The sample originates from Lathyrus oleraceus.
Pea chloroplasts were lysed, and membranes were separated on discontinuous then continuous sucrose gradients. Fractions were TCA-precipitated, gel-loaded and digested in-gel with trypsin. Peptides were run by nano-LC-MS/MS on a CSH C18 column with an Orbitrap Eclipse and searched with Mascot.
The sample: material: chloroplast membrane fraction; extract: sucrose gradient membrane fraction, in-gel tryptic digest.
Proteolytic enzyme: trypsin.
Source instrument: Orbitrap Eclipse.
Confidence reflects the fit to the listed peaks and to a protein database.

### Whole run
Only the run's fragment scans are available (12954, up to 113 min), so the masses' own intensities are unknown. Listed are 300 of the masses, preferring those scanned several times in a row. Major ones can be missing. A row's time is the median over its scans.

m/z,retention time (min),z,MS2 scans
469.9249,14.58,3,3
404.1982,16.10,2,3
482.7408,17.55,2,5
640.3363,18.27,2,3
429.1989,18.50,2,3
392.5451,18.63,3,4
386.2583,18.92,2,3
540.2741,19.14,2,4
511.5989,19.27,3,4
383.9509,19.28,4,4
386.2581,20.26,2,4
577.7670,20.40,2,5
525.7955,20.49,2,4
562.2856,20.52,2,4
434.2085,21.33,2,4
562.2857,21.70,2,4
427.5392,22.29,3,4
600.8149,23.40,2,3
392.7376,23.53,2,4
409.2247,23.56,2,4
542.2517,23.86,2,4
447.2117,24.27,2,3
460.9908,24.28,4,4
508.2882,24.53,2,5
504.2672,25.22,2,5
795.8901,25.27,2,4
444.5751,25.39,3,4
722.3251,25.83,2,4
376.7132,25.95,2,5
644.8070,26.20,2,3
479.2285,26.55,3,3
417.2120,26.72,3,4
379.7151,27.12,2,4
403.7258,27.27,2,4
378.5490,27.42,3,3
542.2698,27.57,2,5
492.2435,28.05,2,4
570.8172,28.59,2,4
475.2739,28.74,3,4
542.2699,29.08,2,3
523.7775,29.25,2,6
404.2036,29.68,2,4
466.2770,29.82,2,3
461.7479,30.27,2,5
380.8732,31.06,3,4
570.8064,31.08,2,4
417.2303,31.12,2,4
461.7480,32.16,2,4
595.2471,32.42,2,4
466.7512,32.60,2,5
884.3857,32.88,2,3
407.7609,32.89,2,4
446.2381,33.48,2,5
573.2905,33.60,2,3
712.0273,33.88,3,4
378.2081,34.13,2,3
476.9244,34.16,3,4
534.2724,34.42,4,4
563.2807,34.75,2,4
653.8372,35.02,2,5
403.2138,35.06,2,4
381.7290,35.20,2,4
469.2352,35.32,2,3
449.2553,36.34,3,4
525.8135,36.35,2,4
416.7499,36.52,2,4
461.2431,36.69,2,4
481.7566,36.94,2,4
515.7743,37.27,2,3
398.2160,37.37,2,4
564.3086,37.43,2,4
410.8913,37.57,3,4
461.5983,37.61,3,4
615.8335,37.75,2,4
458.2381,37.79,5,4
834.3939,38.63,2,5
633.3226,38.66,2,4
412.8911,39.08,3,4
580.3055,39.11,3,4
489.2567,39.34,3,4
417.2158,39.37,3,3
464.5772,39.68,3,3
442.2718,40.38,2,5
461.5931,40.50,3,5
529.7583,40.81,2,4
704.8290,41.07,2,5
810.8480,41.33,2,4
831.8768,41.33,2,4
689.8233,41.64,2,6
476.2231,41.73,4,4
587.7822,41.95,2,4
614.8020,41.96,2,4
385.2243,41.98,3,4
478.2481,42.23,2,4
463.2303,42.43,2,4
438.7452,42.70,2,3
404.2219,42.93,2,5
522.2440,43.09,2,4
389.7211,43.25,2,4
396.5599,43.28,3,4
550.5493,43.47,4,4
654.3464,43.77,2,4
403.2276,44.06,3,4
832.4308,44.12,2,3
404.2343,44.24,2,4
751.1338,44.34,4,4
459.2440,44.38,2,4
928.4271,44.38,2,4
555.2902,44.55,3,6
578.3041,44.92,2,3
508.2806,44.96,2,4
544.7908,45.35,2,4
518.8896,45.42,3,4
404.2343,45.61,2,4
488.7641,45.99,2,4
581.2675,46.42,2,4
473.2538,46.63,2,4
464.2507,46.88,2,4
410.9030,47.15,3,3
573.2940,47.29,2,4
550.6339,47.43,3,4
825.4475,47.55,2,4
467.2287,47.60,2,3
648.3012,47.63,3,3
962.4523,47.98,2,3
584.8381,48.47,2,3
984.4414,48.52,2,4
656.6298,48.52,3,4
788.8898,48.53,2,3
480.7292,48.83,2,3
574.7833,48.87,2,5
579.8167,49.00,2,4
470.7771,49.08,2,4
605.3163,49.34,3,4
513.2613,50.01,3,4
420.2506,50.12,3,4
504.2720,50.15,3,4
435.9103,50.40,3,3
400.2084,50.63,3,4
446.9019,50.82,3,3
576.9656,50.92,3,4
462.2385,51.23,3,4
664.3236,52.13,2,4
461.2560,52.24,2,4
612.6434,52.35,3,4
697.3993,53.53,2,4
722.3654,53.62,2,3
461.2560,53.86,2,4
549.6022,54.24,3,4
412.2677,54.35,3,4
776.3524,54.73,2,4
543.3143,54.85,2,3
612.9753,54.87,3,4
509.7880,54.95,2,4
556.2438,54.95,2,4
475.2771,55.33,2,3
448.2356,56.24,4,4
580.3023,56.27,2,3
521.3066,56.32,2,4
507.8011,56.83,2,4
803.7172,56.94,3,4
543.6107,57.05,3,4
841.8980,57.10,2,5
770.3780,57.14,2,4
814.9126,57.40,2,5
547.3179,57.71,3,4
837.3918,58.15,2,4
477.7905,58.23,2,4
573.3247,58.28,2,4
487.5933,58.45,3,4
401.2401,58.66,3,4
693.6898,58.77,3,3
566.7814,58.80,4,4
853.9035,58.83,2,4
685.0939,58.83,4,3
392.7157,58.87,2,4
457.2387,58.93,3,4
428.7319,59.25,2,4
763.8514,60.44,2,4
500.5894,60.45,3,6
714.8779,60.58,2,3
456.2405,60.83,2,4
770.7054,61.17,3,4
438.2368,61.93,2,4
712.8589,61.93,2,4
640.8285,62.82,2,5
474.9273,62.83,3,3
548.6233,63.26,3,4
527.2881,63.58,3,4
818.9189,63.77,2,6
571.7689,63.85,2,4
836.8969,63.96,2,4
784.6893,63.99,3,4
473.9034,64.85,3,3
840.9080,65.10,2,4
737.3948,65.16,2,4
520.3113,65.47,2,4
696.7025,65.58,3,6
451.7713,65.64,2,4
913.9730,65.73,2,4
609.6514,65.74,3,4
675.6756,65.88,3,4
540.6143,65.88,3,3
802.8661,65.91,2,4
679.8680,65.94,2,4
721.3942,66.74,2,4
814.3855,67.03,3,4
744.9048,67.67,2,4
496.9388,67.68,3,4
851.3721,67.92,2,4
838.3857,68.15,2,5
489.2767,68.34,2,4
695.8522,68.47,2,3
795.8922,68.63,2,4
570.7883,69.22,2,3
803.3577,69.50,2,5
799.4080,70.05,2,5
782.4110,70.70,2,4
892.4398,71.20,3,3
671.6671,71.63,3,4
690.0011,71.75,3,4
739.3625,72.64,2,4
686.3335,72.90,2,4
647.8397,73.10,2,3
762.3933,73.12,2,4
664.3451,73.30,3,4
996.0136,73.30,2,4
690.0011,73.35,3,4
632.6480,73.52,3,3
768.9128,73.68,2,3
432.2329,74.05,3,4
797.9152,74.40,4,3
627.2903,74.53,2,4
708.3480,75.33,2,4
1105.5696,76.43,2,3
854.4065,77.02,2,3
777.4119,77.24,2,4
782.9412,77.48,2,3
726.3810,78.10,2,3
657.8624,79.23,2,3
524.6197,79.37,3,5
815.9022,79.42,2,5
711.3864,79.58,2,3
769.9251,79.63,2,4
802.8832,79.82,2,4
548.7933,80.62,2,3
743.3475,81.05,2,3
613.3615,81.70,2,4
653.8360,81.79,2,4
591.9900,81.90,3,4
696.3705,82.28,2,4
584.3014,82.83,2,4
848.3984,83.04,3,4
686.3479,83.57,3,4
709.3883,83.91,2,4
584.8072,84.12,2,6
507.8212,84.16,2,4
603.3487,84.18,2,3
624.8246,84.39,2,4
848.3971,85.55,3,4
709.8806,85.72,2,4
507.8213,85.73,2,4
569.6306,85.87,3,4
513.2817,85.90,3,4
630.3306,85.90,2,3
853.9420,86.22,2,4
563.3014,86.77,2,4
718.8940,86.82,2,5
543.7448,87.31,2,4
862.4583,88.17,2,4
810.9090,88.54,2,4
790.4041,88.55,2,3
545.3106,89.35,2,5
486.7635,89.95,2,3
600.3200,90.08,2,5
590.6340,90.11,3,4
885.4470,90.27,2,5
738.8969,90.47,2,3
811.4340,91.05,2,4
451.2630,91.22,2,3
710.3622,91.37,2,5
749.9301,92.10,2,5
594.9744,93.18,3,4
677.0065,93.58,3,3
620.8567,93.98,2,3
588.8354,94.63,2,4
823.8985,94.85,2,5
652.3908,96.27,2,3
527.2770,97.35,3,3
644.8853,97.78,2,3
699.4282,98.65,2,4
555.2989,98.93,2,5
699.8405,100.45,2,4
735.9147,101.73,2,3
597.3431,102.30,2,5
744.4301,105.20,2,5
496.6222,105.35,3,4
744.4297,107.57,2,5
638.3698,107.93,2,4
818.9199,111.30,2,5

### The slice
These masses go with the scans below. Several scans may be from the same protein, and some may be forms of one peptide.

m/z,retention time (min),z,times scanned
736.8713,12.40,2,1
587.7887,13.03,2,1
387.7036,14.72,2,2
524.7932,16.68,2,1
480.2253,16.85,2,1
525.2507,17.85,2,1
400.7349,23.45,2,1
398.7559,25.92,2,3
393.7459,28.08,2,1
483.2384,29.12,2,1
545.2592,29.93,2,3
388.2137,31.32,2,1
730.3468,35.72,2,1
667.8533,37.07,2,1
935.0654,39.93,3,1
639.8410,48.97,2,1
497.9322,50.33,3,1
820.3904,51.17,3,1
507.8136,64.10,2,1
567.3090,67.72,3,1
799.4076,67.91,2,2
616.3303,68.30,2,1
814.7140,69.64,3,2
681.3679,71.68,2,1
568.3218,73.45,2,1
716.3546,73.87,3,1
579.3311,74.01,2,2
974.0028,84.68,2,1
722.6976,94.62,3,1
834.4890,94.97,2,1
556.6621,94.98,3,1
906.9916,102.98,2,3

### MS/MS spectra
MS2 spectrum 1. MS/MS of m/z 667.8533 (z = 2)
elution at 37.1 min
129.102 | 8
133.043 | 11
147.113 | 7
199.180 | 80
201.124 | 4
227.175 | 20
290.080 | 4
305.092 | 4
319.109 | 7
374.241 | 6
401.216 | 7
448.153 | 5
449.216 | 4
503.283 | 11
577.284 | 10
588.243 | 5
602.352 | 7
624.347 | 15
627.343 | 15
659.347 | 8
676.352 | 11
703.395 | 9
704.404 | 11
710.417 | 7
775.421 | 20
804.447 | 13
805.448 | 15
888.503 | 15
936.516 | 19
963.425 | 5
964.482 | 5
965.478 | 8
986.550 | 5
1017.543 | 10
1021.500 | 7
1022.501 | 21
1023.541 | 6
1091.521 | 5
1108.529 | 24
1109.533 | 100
Peak identities: 129.102 y1-H2O | 133.043 imm(C(cam)) | 147.113 y1 | 199.180 a2 | 227.175 b2 | 305.092 internal SGC[+57.0215] | 319.109 internal GC[+57.0215]T | 374.241 y3 | 503.283 y4 | 602.352 y5 | 703.395 y6 | 804.447 y7 | 964.482 y8 | 1021.500 y9 | 1108.529 y10
Suggested sequence: LISGC[+57.0215]TTVEQVK (99%)

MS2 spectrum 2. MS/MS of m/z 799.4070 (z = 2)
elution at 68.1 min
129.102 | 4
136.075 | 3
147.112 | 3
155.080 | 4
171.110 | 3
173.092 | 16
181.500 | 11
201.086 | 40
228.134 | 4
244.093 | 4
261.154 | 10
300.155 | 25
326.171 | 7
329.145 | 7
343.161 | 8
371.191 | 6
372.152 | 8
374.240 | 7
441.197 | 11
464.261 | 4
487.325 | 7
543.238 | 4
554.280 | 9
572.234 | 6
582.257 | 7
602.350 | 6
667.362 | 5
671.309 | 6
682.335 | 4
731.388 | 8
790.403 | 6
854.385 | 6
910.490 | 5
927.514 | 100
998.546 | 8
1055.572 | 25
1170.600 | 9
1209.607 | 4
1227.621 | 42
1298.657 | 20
Peak identities: no assignments
Suggested sequence: no peptide assigned

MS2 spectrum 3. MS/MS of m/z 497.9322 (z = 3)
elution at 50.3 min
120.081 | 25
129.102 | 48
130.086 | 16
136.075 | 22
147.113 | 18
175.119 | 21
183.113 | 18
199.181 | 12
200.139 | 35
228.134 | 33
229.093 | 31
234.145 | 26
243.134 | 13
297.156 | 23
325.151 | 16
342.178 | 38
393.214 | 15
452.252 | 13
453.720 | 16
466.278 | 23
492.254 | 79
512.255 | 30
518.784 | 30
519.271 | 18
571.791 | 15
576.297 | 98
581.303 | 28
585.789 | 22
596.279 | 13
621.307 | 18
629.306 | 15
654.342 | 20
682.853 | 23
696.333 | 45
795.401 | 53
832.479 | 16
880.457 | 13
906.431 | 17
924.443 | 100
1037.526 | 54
Peak identities: 136.075 imm(Y) | 175.119 y1 | 200.139 a2 | 228.134 b2 | 229.093 internal NN | 243.134 internal IE | 325.151 b3-NH3 | 342.178 b3 | 453.720 y7-H2O^2 | 466.278 y3 | 492.254 parent-NH3^3 | 519.271 y8^2 | 581.303 y4 | 696.333 y5 | 795.401 y6 | 906.431 y7-H2O | 924.443 y7 | 1037.526 y8
Suggested sequence: INNLIEVDDYKR (99%)

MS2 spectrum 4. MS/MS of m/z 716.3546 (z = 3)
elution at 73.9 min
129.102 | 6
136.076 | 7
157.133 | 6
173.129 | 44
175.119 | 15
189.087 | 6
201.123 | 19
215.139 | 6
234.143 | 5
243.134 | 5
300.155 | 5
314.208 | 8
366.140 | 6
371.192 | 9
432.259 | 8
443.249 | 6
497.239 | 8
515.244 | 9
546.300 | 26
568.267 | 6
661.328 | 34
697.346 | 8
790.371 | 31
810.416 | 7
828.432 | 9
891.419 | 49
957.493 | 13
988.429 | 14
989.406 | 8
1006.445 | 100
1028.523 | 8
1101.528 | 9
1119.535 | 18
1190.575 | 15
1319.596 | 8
Peak identities: 173.129 a2 | 175.119 y1 | 201.123 b2 | 215.139 internal IE-CO | 243.134 internal IE | 300.155 internal GIE | 314.208 b3 | 371.192 internal IEQ | 432.259 y4 | 443.249 b4 | 546.300 y5 | 661.328 y6 | 697.346 b7-H2O | 790.371 y7 | 828.432 b8 | 891.419 y8 | 957.493 b9 | 988.429 y9-H2O | 989.406 y9-NH3 | 1006.445 y9 | 1028.523 b10 | 1101.528 y10-H2O | 1119.535 y10 | 1190.575 y11 | 1319.596 y12
Suggested sequence: SIIEQSGIEAIDTEDNGTVR (99%)

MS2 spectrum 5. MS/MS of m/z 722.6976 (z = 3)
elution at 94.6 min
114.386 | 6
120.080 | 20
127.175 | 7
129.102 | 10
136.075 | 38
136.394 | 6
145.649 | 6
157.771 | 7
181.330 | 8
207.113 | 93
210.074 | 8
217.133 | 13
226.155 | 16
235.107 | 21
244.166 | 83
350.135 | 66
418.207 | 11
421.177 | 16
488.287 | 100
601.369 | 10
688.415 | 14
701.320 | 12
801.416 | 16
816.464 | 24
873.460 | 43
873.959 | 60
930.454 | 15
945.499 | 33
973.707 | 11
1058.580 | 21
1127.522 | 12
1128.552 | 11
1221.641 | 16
Peak identities: 120.080 imm(F) | 129.102 y1-H2O | 136.075 imm(Y) | 207.113 a2 | 226.155 y2-H2O | 235.107 b2 | 244.166 y2 | 350.135 b3 | 421.177 b4 | 488.287 y4 | 601.369 y5 | 688.415 y6 | 816.464 y7 | 873.460 y16^2 | 873.959 y16^2+i | 945.499 y8 | 1058.580 y9 | 1221.641 y10
Suggested sequence: SFDAPPGTTAYIEQSIPFPK (99%)

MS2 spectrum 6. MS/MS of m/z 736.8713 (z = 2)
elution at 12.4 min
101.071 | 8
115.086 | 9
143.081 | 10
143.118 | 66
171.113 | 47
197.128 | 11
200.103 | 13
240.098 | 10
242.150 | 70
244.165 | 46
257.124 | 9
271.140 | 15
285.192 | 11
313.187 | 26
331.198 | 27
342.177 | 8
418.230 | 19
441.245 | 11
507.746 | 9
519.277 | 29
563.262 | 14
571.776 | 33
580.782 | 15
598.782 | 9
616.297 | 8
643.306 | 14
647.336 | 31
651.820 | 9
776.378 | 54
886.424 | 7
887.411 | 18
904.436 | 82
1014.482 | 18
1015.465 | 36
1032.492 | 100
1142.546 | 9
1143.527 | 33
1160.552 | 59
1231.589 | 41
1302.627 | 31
Peak identities: 101.071 imm(Q) | 115.086 internal AA-CO | 143.081 internal AA | 143.118 a2 | 171.113 b2 | 200.103 internal AQ | 242.150 b3 | 244.165 y2 | 257.124 internal QQ | 271.140 internal AAQ | 285.192 a4 | 313.187 b4 | 331.198 y3 | 418.230 y4 | 441.245 b5 | 507.746 y9-H2O^2 | 519.277 y5 | 571.776 y10-H2O^2 | 580.782 y10^2 | 616.297 y11^2 | 643.306 y12-NH3^2 | 647.336 y6 | 651.820 y12^2 | 776.378 y7 | 886.424 y8-H2O | 887.411 y8-NH3 | 904.436 y8 | 1014.482 y9-H2O | 1015.465 y9-NH3 | 1032.492 y9 | 1142.546 b11 | 1143.527 y10-NH3 | 1160.552 y10 | 1231.589 y11 | 1302.627 y12
Suggested sequence: AVAAQQQEQTSSPK (99%)

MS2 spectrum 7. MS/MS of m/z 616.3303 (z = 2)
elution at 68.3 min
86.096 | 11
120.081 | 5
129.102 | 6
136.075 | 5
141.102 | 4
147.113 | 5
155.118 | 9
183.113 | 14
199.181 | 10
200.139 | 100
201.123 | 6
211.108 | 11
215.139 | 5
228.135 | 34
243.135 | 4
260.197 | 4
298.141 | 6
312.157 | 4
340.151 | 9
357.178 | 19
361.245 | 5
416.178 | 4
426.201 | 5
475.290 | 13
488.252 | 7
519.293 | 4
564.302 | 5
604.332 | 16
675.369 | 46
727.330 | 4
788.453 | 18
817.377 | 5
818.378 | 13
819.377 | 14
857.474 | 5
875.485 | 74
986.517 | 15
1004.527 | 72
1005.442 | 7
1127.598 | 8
Peak identities: 86.096 imm(L/I) | 129.102 y1-H2O | 147.113 y1 | 183.113 internal SL-H2O | 200.139 a2 | 201.123 internal SL | 211.108 b2-NH3 | 215.139 internal TL | 228.135 b2 | 243.135 internal LE | 260.197 y2 | 340.151 b3-NH3 | 357.178 b3 | 361.245 y3 | 416.178 internal AENT | 426.201 b4-H2O | 475.290 y4 | 604.332 y5 | 675.369 y6 | 788.453 y7 | 857.474 y8-H2O | 875.485 y8 | 986.517 y9-H2O | 1004.527 y9
Suggested sequence: NLESLAENTLK (99%)

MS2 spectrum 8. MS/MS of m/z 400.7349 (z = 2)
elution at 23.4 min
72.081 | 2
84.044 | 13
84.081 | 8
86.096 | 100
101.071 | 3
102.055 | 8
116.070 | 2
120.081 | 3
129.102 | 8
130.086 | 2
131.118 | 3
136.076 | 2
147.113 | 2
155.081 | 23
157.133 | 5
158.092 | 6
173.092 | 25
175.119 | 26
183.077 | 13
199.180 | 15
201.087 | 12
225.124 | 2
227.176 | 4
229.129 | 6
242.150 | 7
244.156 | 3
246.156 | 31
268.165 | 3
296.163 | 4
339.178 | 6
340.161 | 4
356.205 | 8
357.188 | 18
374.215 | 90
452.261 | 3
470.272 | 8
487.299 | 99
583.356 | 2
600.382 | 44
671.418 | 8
Peak identities: 84.044 imm(E-H2O) | 86.096 imm(L/I) | 101.071 imm(Q) | 102.055 a1 | 158.092 y1-NH3 | 173.092 a2 | 175.119 y1 | 183.077 b2-H2O | 199.180 internal LL-CO | 201.087 b2 | 227.176 internal LL | 229.129 y2-NH3 | 242.150 internal LQ | 244.156 y4^2 | 246.156 y2 | 296.163 b3-H2O | 356.205 y3-H2O | 357.188 y3-NH3 | 374.215 y3 | 470.272 y4-NH3 | 487.299 y4 | 583.356 y5-NH3 | 600.382 y5 | 671.418 y6
Suggested sequence: EALLQAR (99%)

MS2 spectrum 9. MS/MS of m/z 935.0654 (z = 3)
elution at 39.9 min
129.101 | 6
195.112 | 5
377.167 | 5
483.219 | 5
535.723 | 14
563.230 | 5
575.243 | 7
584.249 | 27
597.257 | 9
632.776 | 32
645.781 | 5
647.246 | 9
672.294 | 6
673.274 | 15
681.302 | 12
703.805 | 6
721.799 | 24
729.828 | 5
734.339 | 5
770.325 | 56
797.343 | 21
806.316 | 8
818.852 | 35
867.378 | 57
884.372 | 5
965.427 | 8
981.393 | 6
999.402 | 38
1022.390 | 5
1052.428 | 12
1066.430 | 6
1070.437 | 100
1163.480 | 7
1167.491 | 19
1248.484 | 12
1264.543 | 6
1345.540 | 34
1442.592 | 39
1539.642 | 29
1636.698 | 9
Peak identities: 195.112 internal PP | 377.167 y3 | 535.723 b10^2 | 563.230 y5 | 575.243 b11-H2O^2 | 584.249 b11^2 | 632.776 b12^2 | 672.294 b6 | 673.274 y13^2 | 681.302 b13^2 | 721.799 y14^2 | 729.828 b14^2 | 770.325 y15^2 | 806.316 y8 | 818.852 y16^2 | 867.378 y17^2 | 884.372 b8 | 981.393 b9-H2O | 999.402 b9 | 1022.390 y10 | 1052.428 b10-H2O | 1070.437 b10 | 1167.491 b11 | 1248.484 y12 | 1264.543 b12 | 1345.540 y13 | 1442.592 y14 | 1539.642 y15 | 1636.698 y16
Suggested sequence: SDPTRDPDDAPPPPPPETDAGDADKDD (99%)

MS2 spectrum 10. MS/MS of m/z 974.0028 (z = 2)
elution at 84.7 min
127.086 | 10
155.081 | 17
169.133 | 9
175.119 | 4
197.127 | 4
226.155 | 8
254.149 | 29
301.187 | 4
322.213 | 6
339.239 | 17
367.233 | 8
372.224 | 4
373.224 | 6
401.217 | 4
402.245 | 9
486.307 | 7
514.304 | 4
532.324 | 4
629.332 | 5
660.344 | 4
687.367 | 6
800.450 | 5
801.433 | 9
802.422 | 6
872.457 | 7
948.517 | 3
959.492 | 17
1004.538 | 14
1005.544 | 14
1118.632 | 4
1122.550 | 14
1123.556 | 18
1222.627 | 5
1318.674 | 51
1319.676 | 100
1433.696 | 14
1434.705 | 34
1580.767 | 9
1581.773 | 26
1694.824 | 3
Peak identities: 127.086 a2 | 155.081 b2 | 169.133 internal PV-CO | 175.119 y1 | 197.127 internal PV | 226.155 a3 | 254.149 b3 | 339.239 a4 | 367.233 b4 | 402.245 y3 | 486.307 a5 | 514.304 b5 | 629.332 b6 | 872.457 y8 | 959.492 y9 | 1122.550 y10 | 1123.556 y10+i | 1318.674 y12 | 1433.696 y13 | 1580.767 y14
Suggested sequence: GPVIFDPVYSAGQVDQVR (99%)

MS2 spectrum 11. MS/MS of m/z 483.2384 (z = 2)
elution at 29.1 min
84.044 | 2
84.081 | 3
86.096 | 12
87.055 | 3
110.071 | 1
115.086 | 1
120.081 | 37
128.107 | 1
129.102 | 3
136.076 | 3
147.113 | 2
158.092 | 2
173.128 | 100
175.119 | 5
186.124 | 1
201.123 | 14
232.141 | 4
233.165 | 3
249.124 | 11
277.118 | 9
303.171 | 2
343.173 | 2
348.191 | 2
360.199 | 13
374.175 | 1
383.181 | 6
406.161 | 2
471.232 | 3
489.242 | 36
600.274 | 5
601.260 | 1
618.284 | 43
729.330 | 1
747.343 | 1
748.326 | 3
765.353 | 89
Peak identities: 84.044 imm(E-H2O) | 86.096 imm(L/I) | 120.081 imm(F) | 158.092 y1-NH3 | 173.128 a2 | 175.119 y1 | 201.123 b2 | 232.141 y2 | 249.124 internal FE-CO | 277.118 internal FE | 343.173 y3-NH3 | 348.191 b3 | 360.199 y3 | 374.175 y6-H2O^2 | 383.181 y6^2 | 406.161 internal FEE | 471.232 y4-H2O | 489.242 y4 | 600.274 y5-H2O | 601.260 y5-NH3 | 618.284 y5 | 747.343 y6-H2O | 748.326 y6-NH3 | 765.353 y6
Suggested sequence: SLFEEQGR (99%)

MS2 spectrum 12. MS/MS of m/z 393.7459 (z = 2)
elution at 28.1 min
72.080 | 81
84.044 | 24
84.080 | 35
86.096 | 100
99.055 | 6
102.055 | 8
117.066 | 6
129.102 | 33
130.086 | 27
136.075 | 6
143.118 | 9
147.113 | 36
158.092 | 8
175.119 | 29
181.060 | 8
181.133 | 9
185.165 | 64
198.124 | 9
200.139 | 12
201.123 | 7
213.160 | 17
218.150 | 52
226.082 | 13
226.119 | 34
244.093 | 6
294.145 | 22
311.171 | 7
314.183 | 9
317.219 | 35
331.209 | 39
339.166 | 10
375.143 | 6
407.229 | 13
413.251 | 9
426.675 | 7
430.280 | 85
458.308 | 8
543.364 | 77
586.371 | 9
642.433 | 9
Peak identities: 72.080 imm(V) | 86.096 imm(L/I) | 117.066 a2 | 158.092 y1-NH3 | 175.119 y1 | 185.165 internal VI-CO | 213.160 internal VI | 226.119 b3-H2O | 314.183 y3-NH3 | 331.209 y3 | 413.251 y4-NH3 | 430.280 y4 | 543.364 y5 | 642.433 y6
Suggested sequence: GSVIVGVR (99%)

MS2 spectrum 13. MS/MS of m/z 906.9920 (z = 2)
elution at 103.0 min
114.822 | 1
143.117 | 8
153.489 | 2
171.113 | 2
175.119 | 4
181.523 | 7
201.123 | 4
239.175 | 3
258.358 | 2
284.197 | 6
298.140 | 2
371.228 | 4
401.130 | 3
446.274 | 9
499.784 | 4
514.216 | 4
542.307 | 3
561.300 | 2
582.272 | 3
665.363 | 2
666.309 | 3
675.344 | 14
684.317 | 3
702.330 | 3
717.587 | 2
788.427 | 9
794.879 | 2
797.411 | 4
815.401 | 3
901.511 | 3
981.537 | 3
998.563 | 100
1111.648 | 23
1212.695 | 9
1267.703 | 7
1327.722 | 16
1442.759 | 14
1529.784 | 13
Peak identities: 143.117 a2 | 171.113 b2 | 175.119 y1 | 201.123 internal LS | 284.197 b3 | 371.228 b4 | 446.274 y4 | 499.784 y9^2 | 561.300 y5 | 675.344 y6 | 684.317 b7-H2O | 702.330 b7 | 788.427 y7 | 797.411 b8-H2O | 901.511 y8 | 981.537 y9-NH3 | 998.563 y9 | 1111.648 y10 | 1212.695 y11 | 1327.722 y12 | 1442.759 y13 | 1529.784 y14
Suggested sequence: GLLSDN[+0.9840]TLPLLNDSALR (99%)

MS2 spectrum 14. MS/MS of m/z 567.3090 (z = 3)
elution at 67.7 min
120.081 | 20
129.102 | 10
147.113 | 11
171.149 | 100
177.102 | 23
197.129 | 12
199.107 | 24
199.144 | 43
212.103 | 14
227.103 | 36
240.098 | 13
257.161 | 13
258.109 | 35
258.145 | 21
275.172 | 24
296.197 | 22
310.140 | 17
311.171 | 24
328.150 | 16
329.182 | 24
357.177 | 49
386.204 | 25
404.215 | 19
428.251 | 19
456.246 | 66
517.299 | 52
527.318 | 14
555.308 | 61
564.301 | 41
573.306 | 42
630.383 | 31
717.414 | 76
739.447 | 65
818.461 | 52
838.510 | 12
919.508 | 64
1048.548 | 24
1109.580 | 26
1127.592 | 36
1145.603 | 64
Peak identities: 129.102 y1-H2O | 147.113 y1 | 171.149 a2 | 197.129 internal VP | 199.107 internal PE-CO | 199.144 b2 | 227.103 internal PE | 240.098 internal EQ-H2O | 257.161 y2-H2O | 258.109 internal EQ | 258.145 y2-NH3 | 275.172 y2 | 310.140 internal PET-H2O | 328.150 internal PET | 357.177 internal VEGA | 386.204 y3-H2O | 404.215 y3 | 428.251 a5 | 456.246 b5 | 517.299 y4 | 527.318 a6 | 555.308 b6 | 564.301 y10-H2O^2 | 573.306 y10^2 | 630.383 y5 | 717.414 y6 | 818.461 y7 | 919.508 y8 | 1048.548 y9 | 1127.592 y10-H2O | 1145.603 y10
Suggested sequence: VVEGAVPETTSLLEQK (99%)

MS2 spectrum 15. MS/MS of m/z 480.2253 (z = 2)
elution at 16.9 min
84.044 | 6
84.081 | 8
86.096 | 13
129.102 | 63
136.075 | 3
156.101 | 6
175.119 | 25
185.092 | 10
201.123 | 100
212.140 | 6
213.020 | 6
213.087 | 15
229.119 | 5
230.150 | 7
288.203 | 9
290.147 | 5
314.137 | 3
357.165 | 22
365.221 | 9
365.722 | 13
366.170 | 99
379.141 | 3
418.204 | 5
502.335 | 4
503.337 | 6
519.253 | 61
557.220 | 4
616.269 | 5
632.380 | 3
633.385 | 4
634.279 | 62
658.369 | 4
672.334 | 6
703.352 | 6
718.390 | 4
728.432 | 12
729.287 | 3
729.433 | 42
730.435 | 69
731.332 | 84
Peak identities: 84.044 imm(Q-NH3) | 86.096 imm(L/I) | 175.119 y1 | 185.092 internal PD-CO | 201.123 a2 | 213.087 internal PD | 229.119 b2 | 290.147 y2 | 314.137 internal PDT | 357.165 y6-H2O^2 | 366.170 y6^2 | 418.204 y3 | 519.253 y4 | 557.220 internal PDTQD | 616.269 y5-H2O | 634.279 y5 | 731.332 y6
Suggested sequence: DIPDTQDR (99%)

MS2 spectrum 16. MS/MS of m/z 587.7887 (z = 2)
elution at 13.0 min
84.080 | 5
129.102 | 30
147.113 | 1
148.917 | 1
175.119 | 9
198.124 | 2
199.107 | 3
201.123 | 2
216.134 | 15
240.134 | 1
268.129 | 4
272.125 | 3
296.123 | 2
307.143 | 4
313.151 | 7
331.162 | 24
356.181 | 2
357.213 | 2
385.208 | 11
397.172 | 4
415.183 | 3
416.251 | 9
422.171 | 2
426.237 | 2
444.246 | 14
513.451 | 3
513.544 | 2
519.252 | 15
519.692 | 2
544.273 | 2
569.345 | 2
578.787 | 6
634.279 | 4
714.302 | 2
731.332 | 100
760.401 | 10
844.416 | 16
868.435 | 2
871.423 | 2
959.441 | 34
Against scan 15, the neutral mass is about 215.13 Da heavier. The peaks in common include scan 15's y1, y4, y5 and y6. Moved by the same mass: scan 15's b2 to 444.246 (b4 here).
Peak identities: 84.080 imm(K-NH3) | 175.119 y1 | 198.124 b2-H2O | 199.107 b2-NH3 | 216.134 b2 | 313.151 b3-H2O | 331.162 b3 | 357.213 internal KDI | 416.251 a4 | 426.237 b4-H2O | 444.246 b4 | 519.252 y4 | 544.273 y9^2 | 578.787 parent-H2O^2 | 634.279 y5 | 714.302 y6-NH3 | 731.332 y6 | 844.416 y7 | 959.441 y8
Suggested sequence: SKDIPDTQDR (99%)

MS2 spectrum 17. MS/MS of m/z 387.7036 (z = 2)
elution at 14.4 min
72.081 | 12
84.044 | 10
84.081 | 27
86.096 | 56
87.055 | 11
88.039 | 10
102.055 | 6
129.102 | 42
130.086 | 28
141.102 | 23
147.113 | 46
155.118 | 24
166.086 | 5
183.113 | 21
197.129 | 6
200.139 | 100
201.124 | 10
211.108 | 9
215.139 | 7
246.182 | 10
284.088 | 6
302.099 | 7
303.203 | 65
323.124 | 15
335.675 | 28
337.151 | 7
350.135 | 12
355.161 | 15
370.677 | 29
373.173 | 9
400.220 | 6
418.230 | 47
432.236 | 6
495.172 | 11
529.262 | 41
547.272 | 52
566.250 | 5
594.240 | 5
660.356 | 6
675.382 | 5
Peak identities: 72.081 imm(V) | 84.044 imm(E-H2O) | 84.081 imm(K-NH3) | 86.096 imm(L/I) | 87.055 a1 | 102.055 imm(E) | 129.102 y1-H2O | 130.086 y1-NH3 | 147.113 y1 | 200.139 a2 | 211.108 b2-NH3 | 246.182 y2 | 284.088 internal EN[+0.9840]G-H2O | 302.099 internal EN[+0.9840]G | 303.203 y3 | 400.220 y4-H2O | 418.230 y4 | 529.262 y5-H2O | 547.272 y5 | 660.356 y6
Suggested sequence: NIEN[+0.9840]GVK (99%)

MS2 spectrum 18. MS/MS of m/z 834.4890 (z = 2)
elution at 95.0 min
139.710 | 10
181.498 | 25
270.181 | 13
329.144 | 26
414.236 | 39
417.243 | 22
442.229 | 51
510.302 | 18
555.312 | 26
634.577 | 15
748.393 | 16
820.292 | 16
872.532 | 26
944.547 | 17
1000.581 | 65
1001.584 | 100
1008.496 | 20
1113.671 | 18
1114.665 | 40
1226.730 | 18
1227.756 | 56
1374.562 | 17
Peak identities: 270.181 internal GVL | 329.144 internal GDGV | 414.236 a5 | 417.243 y4 | 442.229 b5 | 555.312 b6 | 872.532 y9 | 1000.581 y11 | 1113.671 y12 | 1226.730 y13
Suggested sequence: IGDGVLIGAGATILGNVK (90%)

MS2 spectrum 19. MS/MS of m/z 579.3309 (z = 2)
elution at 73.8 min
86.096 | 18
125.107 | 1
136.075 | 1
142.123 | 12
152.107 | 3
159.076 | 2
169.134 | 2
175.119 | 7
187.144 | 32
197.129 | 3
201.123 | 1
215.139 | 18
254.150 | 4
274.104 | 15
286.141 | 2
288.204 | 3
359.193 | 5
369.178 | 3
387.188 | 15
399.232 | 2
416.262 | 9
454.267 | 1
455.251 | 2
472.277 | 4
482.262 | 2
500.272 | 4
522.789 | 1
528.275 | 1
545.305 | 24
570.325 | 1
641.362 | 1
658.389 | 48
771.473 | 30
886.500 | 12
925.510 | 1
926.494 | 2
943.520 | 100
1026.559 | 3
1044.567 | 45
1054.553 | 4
Peak identities: 86.096 imm(L/I) | 159.076 internal TG | 175.119 y1 | 187.144 a2 | 197.129 b2-H2O | 215.139 b2 | 254.150 b3-H2O | 274.104 internal TGD | 286.141 internal GDI | 288.204 y2 | 359.193 a4 | 369.178 b4-H2O | 387.188 b4 | 399.232 y3-NH3 | 416.262 y3 | 472.277 a5 | 482.262 b5-H2O | 500.272 b5 | 522.789 y9^2 | 528.275 y4-NH3 | 545.305 y4 | 570.325 parent-H2O^2 | 641.362 y5-NH3 | 658.389 y5 | 771.473 y6 | 886.500 y7 | 925.510 y8-H2O | 926.494 y8-NH3 | 943.520 y8 | 1026.559 y9-H2O | 1044.567 y9
Suggested sequence: ITGDILEQLR (99%)

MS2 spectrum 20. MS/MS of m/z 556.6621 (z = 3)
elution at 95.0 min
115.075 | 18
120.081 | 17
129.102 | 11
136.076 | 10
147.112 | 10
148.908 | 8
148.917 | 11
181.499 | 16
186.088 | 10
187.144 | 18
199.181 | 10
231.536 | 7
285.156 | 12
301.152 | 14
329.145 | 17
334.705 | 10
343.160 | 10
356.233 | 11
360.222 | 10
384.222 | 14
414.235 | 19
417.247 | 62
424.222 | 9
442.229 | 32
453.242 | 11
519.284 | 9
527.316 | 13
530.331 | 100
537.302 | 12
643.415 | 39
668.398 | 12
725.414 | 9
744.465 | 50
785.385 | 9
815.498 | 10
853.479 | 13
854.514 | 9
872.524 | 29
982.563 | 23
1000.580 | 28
Same neutral mass as scan 18, in a different charge state and at about the same time. Recurring here: that scan's b5, y4, y9 and y11.
Peak identities: 129.102 y1-H2O | 147.112 y1 | 186.088 internal GAG | 285.156 internal LGN | 301.152 internal AGAT | 329.145 internal GDGV | 343.160 b4 | 360.222 y3 | 384.222 internal LGNV | 414.235 a5 | 417.247 y4 | 424.222 b5-H2O | 442.229 b5 | 530.331 y5 | 537.302 b6-H2O | 643.415 y6 | 668.398 b7 | 725.414 b8 | 744.465 y7 | 815.498 y8 | 853.479 b10 | 854.514 y9-H2O | 872.524 y9 | 982.563 y11-H2O | 1000.580 y11
Suggested sequence: IGDGVLIGAGATILGNVK (99%)

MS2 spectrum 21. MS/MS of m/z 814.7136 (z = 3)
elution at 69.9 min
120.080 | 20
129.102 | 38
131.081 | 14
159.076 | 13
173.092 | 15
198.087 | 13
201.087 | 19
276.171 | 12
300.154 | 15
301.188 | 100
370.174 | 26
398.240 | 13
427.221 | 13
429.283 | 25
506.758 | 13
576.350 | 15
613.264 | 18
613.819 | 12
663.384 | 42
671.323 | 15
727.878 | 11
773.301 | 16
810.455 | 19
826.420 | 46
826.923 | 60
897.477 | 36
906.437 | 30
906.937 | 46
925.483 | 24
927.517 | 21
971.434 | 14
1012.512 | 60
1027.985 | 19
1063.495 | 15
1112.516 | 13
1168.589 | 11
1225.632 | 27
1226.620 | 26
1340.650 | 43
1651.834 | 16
Peak identities: no assignments
Suggested sequence: no reliable match
Some peaks fit a peptide that may have been co-isolated: GTGTANQC[+57.0215]PTIDGGVDSFSFKPGK [z=3] - 159.076 b2 | 301.188 y3 | 429.283 y4 | 576.350 y5 | 663.384 y6 | 810.455 y7 | 897.477 y8 | 1012.512 y9 | 1340.650 y13 | 1651.834 y16

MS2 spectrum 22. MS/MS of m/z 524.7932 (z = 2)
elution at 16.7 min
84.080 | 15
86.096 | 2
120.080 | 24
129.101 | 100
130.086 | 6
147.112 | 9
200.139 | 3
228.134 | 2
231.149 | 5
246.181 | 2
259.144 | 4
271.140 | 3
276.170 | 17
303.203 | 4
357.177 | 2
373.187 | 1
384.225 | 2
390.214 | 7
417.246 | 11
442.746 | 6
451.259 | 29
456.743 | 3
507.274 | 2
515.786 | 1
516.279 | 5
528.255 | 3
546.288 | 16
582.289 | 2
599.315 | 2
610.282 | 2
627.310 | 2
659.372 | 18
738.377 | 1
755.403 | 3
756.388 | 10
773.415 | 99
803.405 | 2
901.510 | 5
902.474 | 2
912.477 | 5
Compared with scan 17, the neutral mass is about 274.18 Da heavier. Shared peaks include that scan's y1, y2 and y3.
Peak identities: 84.080 imm(K-NH3) | 86.096 imm(L/I) | 120.080 imm(F) | 129.101 y1-H2O | 130.086 y1-NH3 | 147.112 y1 | 200.139 internal NI-CO | 228.134 internal NI | 246.181 y2 | 259.144 b2-NH3 | 271.140 internal NGV | 276.170 b2 | 303.203 y3 | 357.177 internal NIE | 373.187 b3-NH3 | 390.214 b3 | 417.246 y4 | 442.746 y8-NH3^2 | 451.259 y8^2 | 515.786 parent-H2O^2 | 516.279 parent-NH3^2 | 546.288 y5 | 659.372 y6 | 755.403 y7-H2O | 756.388 y7-NH3 | 773.415 y7 | 803.405 b7 | 901.510 y8 | 902.474 b8
Suggested sequence: FKNIENGVK (99%)

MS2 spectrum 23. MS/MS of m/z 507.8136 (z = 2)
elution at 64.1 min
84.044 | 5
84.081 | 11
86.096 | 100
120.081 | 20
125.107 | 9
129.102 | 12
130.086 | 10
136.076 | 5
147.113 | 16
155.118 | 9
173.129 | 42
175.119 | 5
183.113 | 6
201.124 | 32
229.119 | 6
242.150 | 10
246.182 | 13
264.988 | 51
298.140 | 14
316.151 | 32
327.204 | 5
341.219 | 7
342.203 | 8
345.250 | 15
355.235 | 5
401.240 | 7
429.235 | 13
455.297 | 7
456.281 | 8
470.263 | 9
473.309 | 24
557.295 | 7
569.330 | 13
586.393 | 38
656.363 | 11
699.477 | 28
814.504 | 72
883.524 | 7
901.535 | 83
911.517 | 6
Peak identities: 84.044 imm(Q-NH3) | 84.081 imm(K-NH3) | 86.096 imm(L/I) | 129.102 y1-H2O | 130.086 y1-NH3 | 147.113 y1 | 173.129 a2 | 183.113 b2-H2O | 201.124 b2 | 229.119 internal DL | 242.150 internal IQ | 246.182 y2 | 298.140 b3-H2O | 316.151 b3 | 327.204 internal QVV | 341.219 internal IQV | 342.203 internal DLI | 345.250 y3 | 355.235 internal LIQ | 401.240 a4 | 429.235 b4 | 455.297 y4-H2O | 456.281 y4-NH3 | 470.263 internal DLIQ | 473.309 y4 | 586.393 y5 | 699.477 y6 | 814.504 y7 | 883.524 y8-H2O | 901.535 y8
Suggested sequence: LSDLIQVVK (99%)

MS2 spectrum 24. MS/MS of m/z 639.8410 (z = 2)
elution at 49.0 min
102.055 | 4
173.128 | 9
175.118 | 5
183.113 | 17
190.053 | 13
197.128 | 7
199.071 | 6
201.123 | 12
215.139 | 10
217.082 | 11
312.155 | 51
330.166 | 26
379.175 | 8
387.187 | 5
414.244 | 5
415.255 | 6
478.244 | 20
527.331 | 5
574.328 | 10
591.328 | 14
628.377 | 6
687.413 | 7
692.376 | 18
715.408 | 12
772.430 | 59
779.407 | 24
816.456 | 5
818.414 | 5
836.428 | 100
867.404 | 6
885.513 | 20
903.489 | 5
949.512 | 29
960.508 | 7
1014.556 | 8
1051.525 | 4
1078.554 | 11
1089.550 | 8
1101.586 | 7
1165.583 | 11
Peak identities: 102.055 imm(E) | 173.128 a2 | 175.118 y1 | 183.113 b2-H2O | 197.128 internal TI-H2O | 199.071 internal SE-H2O | 201.123 b2 | 215.139 internal TI | 217.082 internal SE | 312.155 b3-H2O | 330.166 b3 | 379.175 y3 | 387.187 internal SEIG | 414.244 y4-CH4SO | 478.244 y4 | 527.331 y5-CH4SO | 591.328 y5 | 628.377 y6-CH4SO | 692.376 y6 | 715.408 y7-CH4SO | 772.430 y8-CH4SO | 779.407 y7 | 818.414 y8-H2O | 836.428 y8 | 885.513 y9-CH4SO | 949.512 y9 | 1014.556 y10-CH4SO | 1078.554 y10 | 1101.586 y11-CH4SO | 1165.583 y11
Suggested sequence: ISEIGSTIVM[+15.9949]GR (99%)

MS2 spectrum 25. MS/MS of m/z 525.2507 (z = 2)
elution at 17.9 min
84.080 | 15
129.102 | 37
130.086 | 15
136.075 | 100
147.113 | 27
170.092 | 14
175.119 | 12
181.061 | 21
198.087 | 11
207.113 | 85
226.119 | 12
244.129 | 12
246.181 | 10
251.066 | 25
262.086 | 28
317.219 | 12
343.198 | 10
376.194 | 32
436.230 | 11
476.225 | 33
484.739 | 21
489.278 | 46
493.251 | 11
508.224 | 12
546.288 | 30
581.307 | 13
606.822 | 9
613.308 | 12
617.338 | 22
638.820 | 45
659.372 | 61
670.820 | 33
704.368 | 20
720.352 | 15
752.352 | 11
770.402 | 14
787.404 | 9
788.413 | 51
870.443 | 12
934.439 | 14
Peak identities: 84.080 imm(K-NH3) | 129.102 y1-H2O | 130.086 y1-NH3 | 147.113 y1 | 198.087 b2-CH4SO | 246.181 y2 | 262.086 b2 | 317.219 y3 | 493.251 parent-CH4SO^2 | 546.288 y5 | 659.372 y6 | 770.402 y7-H2O | 788.413 y7
Suggested sequence: NM[+15.9949]ELNDAVK (99%)
Probably mixed in: AYDKVM[+15.9949]M[+15.9949]SQLSNR [z=3] - 175.119 y1 | 376.194 y3 | 489.278 y4 | 617.338 y5 | 704.368 y6

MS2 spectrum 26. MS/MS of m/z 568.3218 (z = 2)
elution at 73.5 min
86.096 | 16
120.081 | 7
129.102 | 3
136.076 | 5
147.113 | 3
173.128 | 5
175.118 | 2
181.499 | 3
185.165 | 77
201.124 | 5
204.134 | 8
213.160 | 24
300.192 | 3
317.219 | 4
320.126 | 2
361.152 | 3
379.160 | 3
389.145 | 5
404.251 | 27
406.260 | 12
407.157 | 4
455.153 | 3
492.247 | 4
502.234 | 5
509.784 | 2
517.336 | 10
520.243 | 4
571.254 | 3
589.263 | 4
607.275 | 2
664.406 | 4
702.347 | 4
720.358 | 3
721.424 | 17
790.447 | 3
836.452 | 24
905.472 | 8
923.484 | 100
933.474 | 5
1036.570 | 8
Peak identities: 86.096 imm(L/I) | 120.081 imm(F) | 129.102 y1-H2O | 147.113 y1 | 173.128 internal LS-CO | 185.165 a2 | 201.124 internal LS | 204.134 y2 | 213.160 b2 | 300.192 b3 | 317.219 y3 | 320.126 internal N[+0.9840]GF | 404.251 y4 | 407.157 internal SN[+0.9840]GF | 509.784 y10-H2O^2 | 517.336 y5 | 664.406 y6 | 721.424 y7 | 836.452 y8 | 905.472 y9-H2O | 923.484 y9 | 1036.570 y10
Suggested sequence: VLSN[+0.9840]GFISLGK (99%)

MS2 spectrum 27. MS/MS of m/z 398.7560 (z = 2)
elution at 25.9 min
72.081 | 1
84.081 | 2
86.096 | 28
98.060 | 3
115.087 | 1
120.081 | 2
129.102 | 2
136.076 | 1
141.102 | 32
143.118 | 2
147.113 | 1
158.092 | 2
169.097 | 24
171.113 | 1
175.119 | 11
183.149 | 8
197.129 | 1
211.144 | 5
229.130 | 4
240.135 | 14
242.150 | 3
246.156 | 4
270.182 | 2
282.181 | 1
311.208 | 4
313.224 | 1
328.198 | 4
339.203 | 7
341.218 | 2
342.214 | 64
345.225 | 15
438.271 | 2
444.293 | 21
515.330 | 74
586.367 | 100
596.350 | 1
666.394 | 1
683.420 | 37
Peak identities: 72.081 imm(V) | 86.096 imm(L/I) | 141.102 internal PA-CO | 143.118 internal AV-CO | 158.092 y1-NH3 | 169.097 internal PA | 171.113 internal AV | 175.119 y1 | 183.149 a2 | 211.144 b2 | 229.130 y2-NH3 | 240.135 internal PAA | 242.150 internal AAV | 246.156 y2 | 270.182 internal AVV | 282.181 b3 | 328.198 y3-NH3 | 339.203 internal PAAV | 341.218 internal AAVV | 342.214 y7^2 | 345.225 y3 | 438.271 internal PAAVV | 444.293 y4 | 515.330 y5 | 586.367 y6 | 666.394 y7-NH3 | 683.420 y7
Suggested sequence: IPAAVVAR (99%)

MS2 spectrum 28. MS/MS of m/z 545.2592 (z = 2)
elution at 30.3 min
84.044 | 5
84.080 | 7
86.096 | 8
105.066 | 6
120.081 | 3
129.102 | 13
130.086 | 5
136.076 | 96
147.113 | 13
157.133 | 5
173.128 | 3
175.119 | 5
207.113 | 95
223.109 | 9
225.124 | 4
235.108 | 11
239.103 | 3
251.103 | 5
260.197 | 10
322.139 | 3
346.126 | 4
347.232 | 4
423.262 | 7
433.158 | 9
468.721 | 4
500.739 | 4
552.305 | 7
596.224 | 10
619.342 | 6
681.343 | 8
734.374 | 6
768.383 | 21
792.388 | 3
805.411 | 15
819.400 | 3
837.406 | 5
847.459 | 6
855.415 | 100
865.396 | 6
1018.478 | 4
Peak identities: 84.044 imm(E-H2O) | 84.080 imm(K-NH3) | 86.096 imm(L/I) | 129.102 y1-H2O | 130.086 y1-NH3 | 136.076 imm(Y) | 147.113 y1 | 207.113 a2 | 223.109 internal YS-CO | 235.108 b2 | 251.103 internal YS | 260.197 y2 | 322.139 b3 | 346.126 internal SEE | 423.262 y3 | 433.158 internal SSEE | 500.739 y8-H2O^2 | 552.305 y4 | 681.343 y5 | 768.383 y6 | 837.406 y7-H2O | 855.415 y7 | 1018.478 y8
Suggested sequence: AYSSEEYLK (99%)

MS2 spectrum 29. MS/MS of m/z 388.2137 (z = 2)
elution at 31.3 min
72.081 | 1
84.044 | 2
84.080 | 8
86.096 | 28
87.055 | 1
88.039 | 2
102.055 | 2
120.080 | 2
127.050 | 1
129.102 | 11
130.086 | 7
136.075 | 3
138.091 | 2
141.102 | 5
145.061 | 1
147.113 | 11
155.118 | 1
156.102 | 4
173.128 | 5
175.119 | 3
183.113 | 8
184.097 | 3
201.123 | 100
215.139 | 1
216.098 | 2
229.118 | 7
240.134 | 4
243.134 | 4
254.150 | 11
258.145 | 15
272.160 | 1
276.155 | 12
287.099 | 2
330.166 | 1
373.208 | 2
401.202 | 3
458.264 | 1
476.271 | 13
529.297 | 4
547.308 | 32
Peak identities: 84.044 imm(E-H2O) | 84.080 imm(K-NH3) | 86.096 imm(L/I) | 88.039 a1 | 102.055 imm(E) | 129.102 y1-H2O | 130.086 y1-NH3 | 147.113 y1 | 201.123 a2 | 215.139 internal LE-CO | 229.118 b2 | 243.134 internal LE | 258.145 y2-H2O | 272.160 a3 | 276.155 y2 | 330.166 internal SLE | 401.202 internal ASLE | 458.264 y4-H2O | 476.271 y4 | 529.297 y5-H2O | 547.308 y5
Suggested sequence: DLASLEK (60%)

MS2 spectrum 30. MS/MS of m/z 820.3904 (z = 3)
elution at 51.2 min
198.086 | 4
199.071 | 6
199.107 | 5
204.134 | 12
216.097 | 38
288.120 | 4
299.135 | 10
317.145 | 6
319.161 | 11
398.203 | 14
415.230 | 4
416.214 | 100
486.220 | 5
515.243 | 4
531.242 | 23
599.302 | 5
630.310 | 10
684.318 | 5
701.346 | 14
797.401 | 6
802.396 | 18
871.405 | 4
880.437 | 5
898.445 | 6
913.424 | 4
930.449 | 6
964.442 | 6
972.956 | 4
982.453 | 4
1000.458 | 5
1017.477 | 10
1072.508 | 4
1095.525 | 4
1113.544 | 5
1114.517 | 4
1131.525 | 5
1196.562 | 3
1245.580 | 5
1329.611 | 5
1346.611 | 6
Peak identities: 198.086 b2-H2O | 199.071 b2-NH3 | 199.107 internal TP | 204.134 y2 | 216.097 b2 | 299.135 b3-H2O | 317.145 b3 | 319.161 y3 | 398.203 y4-H2O | 416.214 y4 | 486.220 internal PSATE | 515.243 b5 | 531.242 y5 | 599.302 internal PSATEI | 630.310 y6 | 684.318 y7-NH3 | 701.346 y7 | 802.396 y8 | 871.405 b9 | 913.424 y9-NH3 | 930.449 y9 | 964.442 y19-NH3^2 | 972.956 y19^2 | 982.453 b10-H2O | 1000.458 b10 | 1017.477 y10 | 1095.525 b11-H2O | 1113.544 b11 | 1131.525 y11 | 1196.562 b12-H2O | 1245.580 y12 | 1346.611 y13
Suggested sequence: NTTPTPSATEITNNSQTAVDPN[+0.9840]GK (99%)

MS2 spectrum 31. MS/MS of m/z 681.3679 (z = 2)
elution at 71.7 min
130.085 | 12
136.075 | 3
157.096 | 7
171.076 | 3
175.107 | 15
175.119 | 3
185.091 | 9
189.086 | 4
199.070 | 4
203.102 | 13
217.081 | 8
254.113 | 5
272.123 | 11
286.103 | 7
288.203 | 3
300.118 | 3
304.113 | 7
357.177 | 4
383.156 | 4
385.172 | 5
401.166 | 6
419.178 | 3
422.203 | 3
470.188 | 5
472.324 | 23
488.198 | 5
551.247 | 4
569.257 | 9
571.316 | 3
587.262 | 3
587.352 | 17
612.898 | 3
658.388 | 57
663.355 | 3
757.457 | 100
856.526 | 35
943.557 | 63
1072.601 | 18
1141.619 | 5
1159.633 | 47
Peak identities: 171.076 internal TS-H2O | 175.107 a2 | 175.119 y1 | 185.091 b2-H2O | 189.086 internal TS | 199.070 internal SE-H2O | 203.102 b2 | 217.081 internal SE | 272.123 b3-H2O | 286.103 internal SES-H2O | 288.203 y2 | 304.113 internal SES | 357.177 internal VADA | 401.166 b4-H2O | 419.178 b4 | 472.324 y4 | 488.198 b5-H2O | 571.316 y11-H2O^2 | 587.262 b6-H2O | 587.352 y5 | 658.388 y6 | 757.457 y7 | 856.526 y8 | 943.557 y9 | 1072.601 y10 | 1141.619 y11-H2O | 1159.633 y11
Suggested sequence: TTSESVVADALLR (99%)

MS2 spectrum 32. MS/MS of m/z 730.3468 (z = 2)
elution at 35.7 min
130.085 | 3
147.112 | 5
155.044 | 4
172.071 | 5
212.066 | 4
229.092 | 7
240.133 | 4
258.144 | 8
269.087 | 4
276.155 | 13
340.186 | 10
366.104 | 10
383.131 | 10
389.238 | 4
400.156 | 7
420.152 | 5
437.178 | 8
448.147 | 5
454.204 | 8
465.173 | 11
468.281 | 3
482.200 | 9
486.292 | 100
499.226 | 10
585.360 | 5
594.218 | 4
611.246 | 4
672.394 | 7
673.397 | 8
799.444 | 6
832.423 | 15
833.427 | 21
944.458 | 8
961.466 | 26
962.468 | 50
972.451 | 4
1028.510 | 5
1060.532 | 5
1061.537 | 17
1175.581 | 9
Peak identities: 130.085 y1-NH3 | 147.112 y1 | 155.044 b2-NH3 | 172.071 b2 | 229.092 internal NN | 258.144 y2-H2O | 269.087 b3-NH3 | 276.155 y2 | 340.186 internal PLE | 383.131 b4-NH3 | 389.238 y3 | 400.156 b4 | 468.281 y4-H2O | 482.200 b5-NH3 | 486.292 y4 | 499.226 b5 | 585.360 y5 | 611.246 b6-NH3 | 672.394 y6 | 832.423 y7 | 961.466 y8 | 1060.532 y9
Suggested sequence: GNNNVEC[+57.0215]SVPLEK (99%)

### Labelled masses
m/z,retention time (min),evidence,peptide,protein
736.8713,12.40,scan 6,AVAAQQQEQTSSPK,TATB
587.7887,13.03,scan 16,SKDIPDTQDR,Transmembrane protein (A0A9D5B4J9)
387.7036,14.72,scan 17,NIEN[+0.9840]GVK,SAM domain-containing protein (A0A9D4WM32)
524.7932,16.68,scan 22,FKNIENGVK,SAM domain-containing protein (A0A9D4WM32)
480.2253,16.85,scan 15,DIPDTQDR,Transmembrane protein (A0A9D5B4J9)
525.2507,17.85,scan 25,NM[+15.9949]ELNDAVK,Ribosome-binding factor psrp1 (A0A9D4WRL9)
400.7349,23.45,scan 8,EALLQAR,polyribonucleotide nucleotidyltransferase (A0A9D5B2D4)
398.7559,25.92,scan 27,IPAAVVAR,Protein RETICULATA-RELATED 4 (A0A9D4VSL0)
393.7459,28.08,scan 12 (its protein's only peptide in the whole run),GSVIVGVR,SPP (rests on one peptide)
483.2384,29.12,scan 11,SLFEEQGR,peptidylprolyl isomerase (A0A9D5B8B1)
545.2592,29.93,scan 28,AYSSEEYLK,TATB
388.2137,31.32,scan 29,DLASLEK (uncertain),"polyribonucleotide nucleotidyltransferase (A0A9D5B2D4), if the peptide is right"
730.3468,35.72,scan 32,GNNNVEC[+57.0215]SVPLEK,Magnesium transporter (A0A9D4X523)
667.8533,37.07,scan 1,LISGC[+57.0215]TTVEQVK,peptidylprolyl isomerase (A0A9D5B8B1)
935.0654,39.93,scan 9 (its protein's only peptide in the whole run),SDPTRDPDDAPPPPPPETDAGDADKDD,OM14 (rests on one peptide)
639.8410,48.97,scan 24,ISEIGSTIVM[+15.9949]GR,Myb-like domain-containing protein (A0A9D5AGZ2)
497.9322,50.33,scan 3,INNLIEVDDYKR,polyribonucleotide nucleotidyltransferase (A0A9D5B2D4)
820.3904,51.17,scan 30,NTTPTPSATEITNNSQTAVDPN[+0.9840]GK,TATB
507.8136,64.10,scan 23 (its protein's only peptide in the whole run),LSDLIQVVK,Thioredoxin domain-containing protein (A0A9D4WDL6) (rests on one peptide)
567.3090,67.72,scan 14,VVEGAVPETTSLLEQK,Aldehyde dehydrogenase (A0A9D4ZSW1)
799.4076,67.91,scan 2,unknown,-
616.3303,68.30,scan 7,NLESLAENTLK,Myb-like domain-containing protein (A0A9D5AGZ2)
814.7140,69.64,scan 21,unknown,-
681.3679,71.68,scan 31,TTSESVVADALLR,Myb-like domain-containing protein (A0A9D5AGZ2)
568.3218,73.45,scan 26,VLSN[+0.9840]GFISLGK,Myb-like domain-containing protein (A0A9D5AGZ2)
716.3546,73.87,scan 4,SIIEQSGIEAIDTEDNGTVR,polyribonucleotide nucleotidyltransferase (A0A9D5B2D4)
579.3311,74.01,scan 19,ITGDILEQLR,Magnesium transporter (A0A9D4X523)
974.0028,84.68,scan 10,GPVIFDPVYSAGQVDQVR,Uroporphyrinogen decarboxylase (A0A9D4WWA2)
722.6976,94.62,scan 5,SFDAPPGTTAYIEQSIPFPK,Holliday junction resolvase moc1 (A0A9D4WZ27)
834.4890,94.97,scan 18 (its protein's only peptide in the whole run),IGDGVLIGAGATILGNVK,serine O-acetyltransferase (A0A9D5AX68) (rests on one peptide)
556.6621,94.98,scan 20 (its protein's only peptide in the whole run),IGDGVLIGAGATILGNVK,serine O-acetyltransferase (A0A9D5AX68) (rests on one peptide)
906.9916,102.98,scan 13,GLLSDN[+0.9840]TLPLLNDSALR,SAM domain-containing protein (A0A9D4WM32)

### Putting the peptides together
- Scans 1 and 11: 2 peptides of peptidylprolyl isomerase (KIW84_020261, A0A9D5B8B1). These scans cover residues 363-374 and 412-419 of its 537 residues.
- Scans 3, 4 and 8: 3 peptides of polyribonucleotide nucleotidyltransferase (KIW84_032907, A0A9D5B2D4). These scans cover residues 494-505, 657-663 and 714-733 of its 936 residues. Scan 29 may belong here too.
- Scans 6, 28 and 30: 3 peptides of Sec-independent protein translocase protein TATB, chloroplastic (TATB, Q94G16). These scans cover residues 168-191, 197-205 and 213-226 of its 261 residues.
- Scans 7, 24, 26 and 31: 4 peptides of Myb-like domain-containing protein (KIW84_054049, A0A9D5AGZ2). These scans cover residues 278-290, 421-432, 503-513 and 558-568 of its 867 residues.
- Scans 13, 17 and 22: 3 peptides of SAM domain-containing protein (KIW84_052208, A0A9D4WM32). These scans cover residues 33-41 and 221-237 of its 270 residues.
- Scans 15 and 16: 2 peptides of Transmembrane protein (KIW84_034580, A0A9D5B4J9). These scans cover residues 73-82 of its 372 residues.
- Scans 19 and 32: 2 peptides of Magnesium transporter (KIW84_057140, A0A9D4X523). These scans cover residues 267-276 and 321-333 of its 453 residues.